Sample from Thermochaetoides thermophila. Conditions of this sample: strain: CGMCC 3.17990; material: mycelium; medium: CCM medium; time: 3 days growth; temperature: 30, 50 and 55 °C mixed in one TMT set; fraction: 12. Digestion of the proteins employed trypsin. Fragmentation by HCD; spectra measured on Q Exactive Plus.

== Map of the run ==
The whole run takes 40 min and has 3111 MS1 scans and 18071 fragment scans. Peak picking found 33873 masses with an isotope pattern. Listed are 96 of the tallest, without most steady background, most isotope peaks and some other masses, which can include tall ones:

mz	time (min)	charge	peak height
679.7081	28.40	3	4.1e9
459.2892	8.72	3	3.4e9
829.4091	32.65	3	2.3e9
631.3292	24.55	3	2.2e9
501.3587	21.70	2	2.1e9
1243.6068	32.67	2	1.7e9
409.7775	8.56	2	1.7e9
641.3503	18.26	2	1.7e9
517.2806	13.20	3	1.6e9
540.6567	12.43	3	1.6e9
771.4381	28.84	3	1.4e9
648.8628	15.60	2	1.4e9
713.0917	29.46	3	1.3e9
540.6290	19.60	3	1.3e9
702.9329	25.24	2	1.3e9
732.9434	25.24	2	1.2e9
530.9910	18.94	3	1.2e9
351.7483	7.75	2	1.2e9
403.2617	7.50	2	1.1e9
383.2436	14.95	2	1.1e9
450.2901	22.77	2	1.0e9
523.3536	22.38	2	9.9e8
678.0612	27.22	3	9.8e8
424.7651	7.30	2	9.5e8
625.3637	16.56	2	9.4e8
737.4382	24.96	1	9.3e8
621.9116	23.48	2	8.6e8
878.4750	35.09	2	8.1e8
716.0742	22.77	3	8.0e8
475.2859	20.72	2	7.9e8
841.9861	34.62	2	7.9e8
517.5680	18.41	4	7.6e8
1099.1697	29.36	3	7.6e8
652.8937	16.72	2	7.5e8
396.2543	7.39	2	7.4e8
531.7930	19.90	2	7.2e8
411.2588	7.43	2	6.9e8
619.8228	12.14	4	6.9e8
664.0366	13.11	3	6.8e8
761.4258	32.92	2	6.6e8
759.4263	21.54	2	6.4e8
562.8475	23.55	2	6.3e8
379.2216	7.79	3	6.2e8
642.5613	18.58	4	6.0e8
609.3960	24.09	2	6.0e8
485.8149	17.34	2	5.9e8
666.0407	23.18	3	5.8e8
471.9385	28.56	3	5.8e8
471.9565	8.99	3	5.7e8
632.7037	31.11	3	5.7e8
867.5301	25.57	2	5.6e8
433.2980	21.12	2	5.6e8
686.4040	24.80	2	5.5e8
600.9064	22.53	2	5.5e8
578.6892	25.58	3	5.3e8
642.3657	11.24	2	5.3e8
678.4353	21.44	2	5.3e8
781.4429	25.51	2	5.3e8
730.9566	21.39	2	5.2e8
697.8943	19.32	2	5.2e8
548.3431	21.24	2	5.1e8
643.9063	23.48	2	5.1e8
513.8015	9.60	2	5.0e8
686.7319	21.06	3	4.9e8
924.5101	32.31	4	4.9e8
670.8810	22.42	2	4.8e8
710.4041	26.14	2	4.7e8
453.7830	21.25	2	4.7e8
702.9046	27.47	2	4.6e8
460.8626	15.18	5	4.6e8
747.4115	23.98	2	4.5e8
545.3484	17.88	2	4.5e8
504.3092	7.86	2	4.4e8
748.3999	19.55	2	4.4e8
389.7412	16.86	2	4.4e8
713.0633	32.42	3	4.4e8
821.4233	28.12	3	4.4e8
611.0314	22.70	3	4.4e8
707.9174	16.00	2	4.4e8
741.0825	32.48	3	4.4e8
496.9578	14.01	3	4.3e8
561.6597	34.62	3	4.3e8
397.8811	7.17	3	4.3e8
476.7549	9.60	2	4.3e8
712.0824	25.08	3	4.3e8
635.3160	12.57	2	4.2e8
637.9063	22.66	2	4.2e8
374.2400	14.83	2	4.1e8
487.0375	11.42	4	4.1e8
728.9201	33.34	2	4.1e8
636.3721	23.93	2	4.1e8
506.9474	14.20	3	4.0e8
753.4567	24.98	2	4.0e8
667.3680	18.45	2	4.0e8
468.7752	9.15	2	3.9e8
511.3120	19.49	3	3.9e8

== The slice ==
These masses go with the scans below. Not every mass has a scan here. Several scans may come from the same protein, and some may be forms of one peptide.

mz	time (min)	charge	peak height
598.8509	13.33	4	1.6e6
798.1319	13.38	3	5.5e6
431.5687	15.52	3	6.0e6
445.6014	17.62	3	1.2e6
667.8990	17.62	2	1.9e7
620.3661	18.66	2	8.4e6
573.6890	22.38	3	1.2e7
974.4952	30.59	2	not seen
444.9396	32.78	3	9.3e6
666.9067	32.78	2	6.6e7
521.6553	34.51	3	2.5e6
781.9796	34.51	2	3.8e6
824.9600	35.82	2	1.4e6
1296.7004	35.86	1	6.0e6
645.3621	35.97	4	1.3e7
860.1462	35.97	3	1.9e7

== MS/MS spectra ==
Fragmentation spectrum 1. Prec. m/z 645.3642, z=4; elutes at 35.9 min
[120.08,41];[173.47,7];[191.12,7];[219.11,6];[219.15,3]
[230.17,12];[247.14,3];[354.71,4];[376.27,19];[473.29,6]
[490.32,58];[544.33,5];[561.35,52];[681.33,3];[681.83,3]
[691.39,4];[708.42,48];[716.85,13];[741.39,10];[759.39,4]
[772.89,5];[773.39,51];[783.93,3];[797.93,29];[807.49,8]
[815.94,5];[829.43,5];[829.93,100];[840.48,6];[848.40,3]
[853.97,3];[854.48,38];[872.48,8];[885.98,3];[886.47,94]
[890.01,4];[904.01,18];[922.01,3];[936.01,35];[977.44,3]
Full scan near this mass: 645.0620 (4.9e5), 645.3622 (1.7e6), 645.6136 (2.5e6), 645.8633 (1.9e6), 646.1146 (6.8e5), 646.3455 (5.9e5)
Best hit: (tmt)-M(ox)LNEDELRDALLLVFANK(tmt) 99%
Annotated peaks: imm(F) (120.08), internal FA-CO (191.12), internal FA (219.11), internal VF-CO (219.15), whole tag (230.17), internal VF (247.14), y4++ (354.71), y1+ (376.27), y2-NH3+ (473.29), y2+ (490.32), y3-NH3+ (544.33), y3+ (561.35), b9++ (681.33), b9++ iso1 (681.83), y4-NH3+ (691.39), y4+ (708.42), b10++ (716.85), b11++ (773.39), y5+ (807.49), b12++ (829.93), b5+ (848.40), b13++ (886.47), b14++ (936.01), b6+ (977.44)

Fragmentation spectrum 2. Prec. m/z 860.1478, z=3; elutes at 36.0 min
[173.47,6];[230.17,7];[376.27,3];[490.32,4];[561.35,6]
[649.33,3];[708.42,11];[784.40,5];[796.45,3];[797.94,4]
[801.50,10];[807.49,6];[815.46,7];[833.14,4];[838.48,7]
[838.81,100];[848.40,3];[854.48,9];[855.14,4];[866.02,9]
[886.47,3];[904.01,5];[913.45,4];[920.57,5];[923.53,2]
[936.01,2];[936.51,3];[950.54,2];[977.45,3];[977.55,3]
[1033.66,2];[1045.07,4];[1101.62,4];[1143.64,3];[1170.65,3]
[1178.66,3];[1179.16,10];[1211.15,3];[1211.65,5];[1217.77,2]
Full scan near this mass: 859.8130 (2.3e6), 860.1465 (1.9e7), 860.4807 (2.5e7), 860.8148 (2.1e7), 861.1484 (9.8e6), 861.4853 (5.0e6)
The same neutral mass as scan 1, at another charge and at about the same time. Shared peaks include that scan's b5+, b13++, b14++, y1+, y2+, y3+, y4+ and y5+.
Best hit: (tmt)-M(ox)LNEDELRDALLLVFANK(tmt) 99%
Annotated peaks: whole tag (230.17), y1+ (376.27), y2+ (490.32), y3+ (561.35), y4+ (708.42), b5-CH4SO+ (784.40), y12++ (801.50), y5+ (807.49), p-CH4SO+++ (838.81), b5+ (848.40), p-NH3+++ (854.48), y13++ (866.02), b13++ (886.47), b6-CH4SO+ (913.45), y6+ (920.57), y14++ (923.53), b14++ (936.01), b14++ iso1 (936.51), y7+ (1033.66), y17++ (1101.62), y9+ (1217.77)

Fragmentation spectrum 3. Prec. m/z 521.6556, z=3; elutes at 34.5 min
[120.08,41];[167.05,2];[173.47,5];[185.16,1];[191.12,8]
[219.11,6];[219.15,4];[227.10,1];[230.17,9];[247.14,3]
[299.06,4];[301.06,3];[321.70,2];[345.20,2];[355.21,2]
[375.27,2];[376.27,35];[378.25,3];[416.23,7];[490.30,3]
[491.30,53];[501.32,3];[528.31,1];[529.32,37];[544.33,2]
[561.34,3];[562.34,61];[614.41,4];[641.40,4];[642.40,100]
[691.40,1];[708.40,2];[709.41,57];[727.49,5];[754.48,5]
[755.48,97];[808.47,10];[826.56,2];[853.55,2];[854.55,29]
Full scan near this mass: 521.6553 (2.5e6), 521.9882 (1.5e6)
Best hit: (tmt)-DALLLVFAN(deam)K(tmt) 99%
Annotated peaks: imm(F) (120.08), internal FA-CO (191.12), internal FA (219.11), internal VF-CO (219.15), whole tag (230.17), internal VF (247.14), b1+ (345.20), y4++ (355.21), y1+ (376.27), b2+ (416.23), y2+ (491.30), a3+ (501.32), b3+ (529.32), y3-H2O+ (544.33), y3+ (562.34), a4+ (614.41), b4+ (642.40), y4-H2O+ (691.40), y4+ (709.41), a5+ (727.49), b5+ (755.48), y5+ (808.47), a6+ (826.56), b6+ (854.55)

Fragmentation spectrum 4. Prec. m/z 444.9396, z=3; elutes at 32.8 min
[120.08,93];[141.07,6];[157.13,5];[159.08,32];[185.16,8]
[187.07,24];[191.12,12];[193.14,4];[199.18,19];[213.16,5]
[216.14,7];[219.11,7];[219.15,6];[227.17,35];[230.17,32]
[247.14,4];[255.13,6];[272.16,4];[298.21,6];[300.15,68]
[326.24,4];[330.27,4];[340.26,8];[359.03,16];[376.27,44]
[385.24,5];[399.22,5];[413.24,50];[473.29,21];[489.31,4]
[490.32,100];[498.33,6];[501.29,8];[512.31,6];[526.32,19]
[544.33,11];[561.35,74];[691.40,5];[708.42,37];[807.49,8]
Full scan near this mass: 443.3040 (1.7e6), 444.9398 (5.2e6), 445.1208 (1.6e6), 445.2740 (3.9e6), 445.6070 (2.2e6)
Relative to scan 2, this peptide measures about 1245.62 Da lighter. The peaks in common include scan 2's y1+, y2+, y3+, y4+ and y5+.
Best hit: DALLLVFANK(tmt) 99%
Annotated peaks: imm(F) (120.08), a2+ (159.08), internal LV-CO (185.16), b2+ (187.07), internal FA-CO (191.12), internal LL-CO (199.18), internal LV (213.16), internal FA (219.11), internal VF-CO (219.15), internal LL (227.17), whole tag (230.17), internal VF (247.14), a3+ (272.16), internal ALL (298.21), b3+ (300.15), internal LLV (326.24), internal LLL (340.26), y1+ (376.27), a4+ (385.24), b4+ (413.24), y2-NH3+ (473.29), y2+ (490.32), a5+ (498.33), b5+ (526.32), y3-NH3+ (544.33), y3+ (561.35), y4-NH3+ (691.40), y4+ (708.42), y5+ (807.49)

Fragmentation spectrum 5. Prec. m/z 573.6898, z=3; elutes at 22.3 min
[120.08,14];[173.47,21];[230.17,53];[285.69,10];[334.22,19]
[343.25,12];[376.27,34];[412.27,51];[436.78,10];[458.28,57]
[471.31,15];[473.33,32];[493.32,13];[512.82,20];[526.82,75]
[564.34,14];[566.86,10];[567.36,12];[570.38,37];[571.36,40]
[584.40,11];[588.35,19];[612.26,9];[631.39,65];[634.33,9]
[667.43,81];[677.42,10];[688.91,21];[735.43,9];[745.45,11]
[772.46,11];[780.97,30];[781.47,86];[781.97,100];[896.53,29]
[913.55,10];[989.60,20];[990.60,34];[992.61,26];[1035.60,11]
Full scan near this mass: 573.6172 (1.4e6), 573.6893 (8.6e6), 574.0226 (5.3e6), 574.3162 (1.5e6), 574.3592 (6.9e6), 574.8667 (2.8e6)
Best hit: (tmt)-LDLPLDRPPPK(tmt) 99%
Annotated peaks: whole tag (230.17), y3++ (285.69), y4++ (334.22), b1+ (343.25), y1+ (376.27), y5++ (412.27), b2+ (458.28), y2+ (473.33), b7++ (526.82), y3+ (570.38), b3+ (571.36), y9++ (631.39), y4+ (667.43), y10++ (688.91), b6+ (896.53), b7-NH3+ (1035.60)

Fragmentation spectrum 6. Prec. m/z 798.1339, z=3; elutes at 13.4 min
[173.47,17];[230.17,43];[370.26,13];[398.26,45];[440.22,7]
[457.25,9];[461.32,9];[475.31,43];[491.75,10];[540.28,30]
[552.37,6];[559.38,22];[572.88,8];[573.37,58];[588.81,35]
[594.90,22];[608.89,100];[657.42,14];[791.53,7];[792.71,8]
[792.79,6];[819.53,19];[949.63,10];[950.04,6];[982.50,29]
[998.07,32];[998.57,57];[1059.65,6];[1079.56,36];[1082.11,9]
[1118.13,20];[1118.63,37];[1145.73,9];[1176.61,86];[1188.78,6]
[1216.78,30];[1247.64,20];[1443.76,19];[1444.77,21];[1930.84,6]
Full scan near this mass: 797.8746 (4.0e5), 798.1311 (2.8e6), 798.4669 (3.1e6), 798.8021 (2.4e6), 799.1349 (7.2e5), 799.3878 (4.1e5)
Best hit: (tmt)-PAPPK(tmt)PVAPPPGQAATPGGAR 90%
Annotated peaks: whole tag (230.17), a2+ (370.26), b2+ (398.26), y5-NH3+ (440.22), y5+ (457.25), b5++ (475.31), y11++ (491.75), y12++ (540.28), internal PPK(tmt) (552.37), b7++ (573.37), y13++ (588.81), b8++ (608.89), b9++ (657.42), internal PPK(tmt)PVA (819.53), b5+ (949.63), y11+ (982.50), y19++ (998.07), y19++ iso1 (998.57), y12+ (1079.56), b7+ (1145.73), y13+ (1176.61), a8+ (1188.78), b8+ (1216.78), y14+ (1247.64), y16+ (1443.76), y16+ iso1 (1444.77)

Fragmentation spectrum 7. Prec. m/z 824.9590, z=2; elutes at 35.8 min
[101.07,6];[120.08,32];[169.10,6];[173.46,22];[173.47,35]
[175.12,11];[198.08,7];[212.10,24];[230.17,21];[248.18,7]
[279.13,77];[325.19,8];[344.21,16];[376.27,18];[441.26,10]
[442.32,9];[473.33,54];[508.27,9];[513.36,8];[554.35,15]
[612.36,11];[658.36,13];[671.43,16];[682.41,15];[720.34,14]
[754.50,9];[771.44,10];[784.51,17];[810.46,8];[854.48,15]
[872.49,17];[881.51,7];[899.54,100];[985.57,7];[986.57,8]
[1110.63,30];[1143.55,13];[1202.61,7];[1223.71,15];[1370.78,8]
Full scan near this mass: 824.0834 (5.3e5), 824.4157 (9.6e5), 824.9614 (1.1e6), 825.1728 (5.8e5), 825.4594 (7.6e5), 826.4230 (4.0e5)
Best hit: (tmt)-LVAGTLDPNLFPY 99%
Annotated peaks: imm(F) (120.08), internal PN (212.10), whole tag (230.17), y2+ (279.13), internal PNL (325.19), b2+ (442.32), b3+ (513.36), b5+ (671.43), b6+ (784.51), b7+ (899.54), b9+ (1110.63), b10+ (1223.71), b11+ (1370.78)

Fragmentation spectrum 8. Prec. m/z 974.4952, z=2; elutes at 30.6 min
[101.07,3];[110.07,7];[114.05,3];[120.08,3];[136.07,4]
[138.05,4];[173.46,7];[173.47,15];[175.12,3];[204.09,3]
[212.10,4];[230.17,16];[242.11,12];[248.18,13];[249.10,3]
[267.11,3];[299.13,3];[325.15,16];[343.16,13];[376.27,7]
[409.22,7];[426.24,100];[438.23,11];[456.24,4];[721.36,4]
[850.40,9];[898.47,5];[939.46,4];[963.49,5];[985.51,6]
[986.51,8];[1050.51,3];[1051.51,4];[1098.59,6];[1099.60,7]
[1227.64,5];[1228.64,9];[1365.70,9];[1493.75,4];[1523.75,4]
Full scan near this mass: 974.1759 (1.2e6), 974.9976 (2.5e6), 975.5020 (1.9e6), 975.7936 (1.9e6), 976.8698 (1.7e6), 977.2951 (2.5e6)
Best hit: (ac)-AQTIQHEISPFLDPGPR 99%
Annotated peaks: imm(Q) (101.07), imm(H) (110.07), b1+ (114.05), imm(F) (120.08), y1+ (175.12), b2+ (242.11), internal HE-H2O (249.10), internal HE (267.11), b3-H2O+ (325.15), b3+ (343.16), y4-NH3+ (409.22), y4+ (426.24), b4-H2O+ (438.23), b4+ (456.24), b6+ (721.36), b7+ (850.40), y8+ (898.47), b8+ (963.49), y9+ (985.51), b9+ (1050.51), b9+ iso1 (1051.51), y10+ (1098.59), y10+ iso1 (1099.60), y11+ (1227.64)

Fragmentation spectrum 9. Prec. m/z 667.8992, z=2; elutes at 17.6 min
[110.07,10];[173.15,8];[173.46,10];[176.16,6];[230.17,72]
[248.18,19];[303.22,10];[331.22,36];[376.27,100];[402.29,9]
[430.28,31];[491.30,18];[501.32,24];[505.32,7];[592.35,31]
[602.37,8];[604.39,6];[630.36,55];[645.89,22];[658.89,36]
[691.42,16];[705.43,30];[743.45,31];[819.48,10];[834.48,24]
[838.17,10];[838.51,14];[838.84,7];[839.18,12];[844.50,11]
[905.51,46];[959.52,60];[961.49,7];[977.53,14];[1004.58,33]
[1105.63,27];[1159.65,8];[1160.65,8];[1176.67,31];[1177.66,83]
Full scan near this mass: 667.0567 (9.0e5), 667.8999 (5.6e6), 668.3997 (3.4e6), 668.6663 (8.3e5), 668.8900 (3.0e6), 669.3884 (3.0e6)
Best hit: (tmt)-TVAEITDK(tmt) 99%
Annotated peaks: whole tag (230.17), a1+ (303.22), b1+ (331.22), y1+ (376.27), a2+ (402.29), b2+ (430.28), y2+ (491.30), b3+ (501.32), y3+ (592.35), a4+ (602.37), b4+ (630.36), p-H2O++ (658.89), y4+ (705.43), b5+ (743.45), y5+ (834.48), b6+ (844.50), y6+ (905.51), b7+ (959.52), y7+ (1004.58)

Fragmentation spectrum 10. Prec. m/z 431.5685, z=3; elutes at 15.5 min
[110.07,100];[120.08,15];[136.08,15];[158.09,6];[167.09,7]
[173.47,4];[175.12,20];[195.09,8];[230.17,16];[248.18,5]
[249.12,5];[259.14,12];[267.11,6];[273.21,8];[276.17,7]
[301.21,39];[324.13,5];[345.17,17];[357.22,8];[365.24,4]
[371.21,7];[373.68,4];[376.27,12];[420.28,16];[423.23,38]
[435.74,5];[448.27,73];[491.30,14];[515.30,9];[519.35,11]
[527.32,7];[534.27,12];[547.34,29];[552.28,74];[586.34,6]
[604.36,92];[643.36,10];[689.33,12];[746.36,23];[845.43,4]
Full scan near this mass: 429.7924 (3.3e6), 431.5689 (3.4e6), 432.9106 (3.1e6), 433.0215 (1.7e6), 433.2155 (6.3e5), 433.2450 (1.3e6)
Best hit: (tmt)-AFVGHEFTR 99%
Annotated peaks: imm(H) (110.07), imm(F) (120.08), y1-NH3+ (158.09), internal GH-CO (167.09), y1+ (175.12), internal GH (195.09), whole tag (230.17), internal FT (249.12), y2-NH3+ (259.14), internal HE (267.11), a1+ (273.21), y2+ (276.17), b1+ (301.21), internal GHE (324.13), y5++ (345.17), b5++ (371.21), y6++ (373.68), a2+ (420.28), y3+ (423.23), b6++ (435.74), b2+ (448.27), a3+ (519.35), y4-H2O+ (534.27), b3+ (547.34), y4+ (552.28), b4+ (604.36), y5+ (689.33), y6+ (746.36), y7+ (845.43)

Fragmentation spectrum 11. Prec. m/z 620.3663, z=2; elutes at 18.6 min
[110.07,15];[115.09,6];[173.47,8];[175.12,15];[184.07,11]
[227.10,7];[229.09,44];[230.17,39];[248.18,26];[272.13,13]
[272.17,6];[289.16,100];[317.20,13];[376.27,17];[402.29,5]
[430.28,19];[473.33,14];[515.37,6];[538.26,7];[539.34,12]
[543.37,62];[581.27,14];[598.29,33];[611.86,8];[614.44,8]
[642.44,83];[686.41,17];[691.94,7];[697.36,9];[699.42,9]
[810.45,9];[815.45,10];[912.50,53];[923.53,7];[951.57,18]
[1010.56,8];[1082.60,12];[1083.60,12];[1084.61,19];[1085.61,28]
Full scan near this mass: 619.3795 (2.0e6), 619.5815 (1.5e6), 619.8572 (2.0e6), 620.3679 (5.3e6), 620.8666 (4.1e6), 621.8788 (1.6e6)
Best hit: (tmt)-SLLVPPDNR 99%
Annotated peaks: y1+ (175.12), whole tag (230.17), y2-NH3+ (272.13), y2+ (289.16), b1+ (317.20), a2+ (402.29), b2+ (430.28), a3+ (515.37), b3+ (543.37), y5-NH3+ (581.27), y5+ (598.29), p-NH3++ (611.86), a4+ (614.44), b4+ (642.44), y6+ (697.36), y7+ (810.45), y8+ (923.53), b7+ (951.57)

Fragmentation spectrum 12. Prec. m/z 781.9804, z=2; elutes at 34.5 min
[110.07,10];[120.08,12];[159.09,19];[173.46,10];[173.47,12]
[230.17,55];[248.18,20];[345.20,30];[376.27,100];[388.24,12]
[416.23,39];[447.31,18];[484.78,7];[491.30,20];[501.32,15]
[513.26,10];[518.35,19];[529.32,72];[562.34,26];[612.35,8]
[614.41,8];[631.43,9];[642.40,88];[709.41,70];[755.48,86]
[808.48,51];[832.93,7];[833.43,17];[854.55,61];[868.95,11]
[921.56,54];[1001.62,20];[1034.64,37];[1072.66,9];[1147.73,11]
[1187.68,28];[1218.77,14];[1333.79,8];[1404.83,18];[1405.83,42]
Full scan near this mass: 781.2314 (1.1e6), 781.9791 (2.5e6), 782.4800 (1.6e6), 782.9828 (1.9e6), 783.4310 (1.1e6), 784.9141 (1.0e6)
The same neutral mass as scan 3, in a different charge state and at about the same time. Recurring here: scan 3's b4+, b5+, b6+, y1+, y2+, y3+, y4+ and y5+.
Best hit: (tmt)-DALLLVFAN(deam)K(tmt) 99%
Annotated peaks: imm(F) (120.08), whole tag (230.17), b1+ (345.20), y1+ (376.27), a2+ (388.24), b2+ (416.23), y2+ (491.30), a3+ (501.32), b3+ (529.32), y3+ (562.34), a4+ (614.41), b4+ (642.40), y4+ (709.41), b5+ (755.48), y5+ (808.48), b6+ (854.55), y6+ (921.56), b7+ (1001.62), y7+ (1034.64), b8+ (1072.66), y8+ (1147.73), b9+ (1187.68), y9+ (1218.77)

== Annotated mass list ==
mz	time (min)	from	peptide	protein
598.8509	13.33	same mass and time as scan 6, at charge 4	(tmt)-PAPPK(tmt)PVAPPPGQAATPGGAR	2,5-diamino-6-ribosylamino-4(3H)-pyrimidinone 5'-phosphate reductase (G0S5K8)
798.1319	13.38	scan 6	(tmt)-PAPPK(tmt)PVAPPPGQAATPGGAR	2,5-diamino-6-ribosylamino-4(3H)-pyrimidinone 5'-phosphate reductase (G0S5K8)
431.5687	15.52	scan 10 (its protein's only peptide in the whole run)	(tmt)-AFVGHEFTR	ubiquitinyl hydrolase 1 (G0S2B2) (rests on one peptide)
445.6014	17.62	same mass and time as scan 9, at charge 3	(tmt)-TVAEITDK(tmt)	ADP-ribosylation factor (G0SCQ5)
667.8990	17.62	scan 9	(tmt)-TVAEITDK(tmt)	ADP-ribosylation factor (G0SCQ5)
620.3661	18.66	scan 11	(tmt)-SLLVPPDNR	2,5-diamino-6-ribosylamino-4(3H)-pyrimidinone 5'-phosphate reductase (G0S5K8)
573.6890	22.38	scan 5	(tmt)-LDLPLDRPPPK(tmt)	2,5-diamino-6-ribosylamino-4(3H)-pyrimidinone 5'-phosphate reductase (G0S5K8)
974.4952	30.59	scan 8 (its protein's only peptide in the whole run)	(ac)-AQTIQHEISPFLDPGPR	tRNA (adenine(58)-N(1))-methyltransferase catalytic subunit TRM61 (G0SG44) (rests on one peptide)
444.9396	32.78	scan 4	DALLLVFANK(tmt)	ADP-ribosylation factor (G0SCQ5)
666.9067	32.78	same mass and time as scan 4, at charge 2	DALLLVFANK(tmt)	ADP-ribosylation factor (G0SCQ5)
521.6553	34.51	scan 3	(tmt)-DALLLVFAN(deam)K(tmt)	ADP-ribosylation factor (G0SCQ5)
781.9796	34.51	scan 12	(tmt)-DALLLVFAN(deam)K(tmt)	ADP-ribosylation factor (G0SCQ5)
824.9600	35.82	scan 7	(tmt)-LVAGTLDPNLFPY	2,5-diamino-6-ribosylamino-4(3H)-pyrimidinone 5'-phosphate reductase (G0S5K8)
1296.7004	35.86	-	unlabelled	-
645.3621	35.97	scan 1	(tmt)-M(ox)LNEDELRDALLLVFANK(tmt)	ADP-ribosylation factor (G0SCQ5)
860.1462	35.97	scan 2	(tmt)-M(ox)LNEDELRDALLLVFANK(tmt)	ADP-ribosylation factor (G0SCQ5)

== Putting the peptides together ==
- Scans 1, 2, 3, 4, 9 and 12: 3 peptides of ADP-ribosylation factor (CTHT_0058060, G0SCQ5, Chaetomium thermophilum). These scans cover residues 113-130 and 138-145 of its 185 residues.
- Scans 5, 6, 7 and 11: 4 peptides of 2,5-diamino-6-ribosylamino-4(3H)-pyrimidinone 5'-phosphate reductase (CTHT_0033310, G0S5K8, Chaetomium thermophilum). These scans cover residues 240-248, 906-918, 1011-1021 and 1030-1050 of its 1122 residues.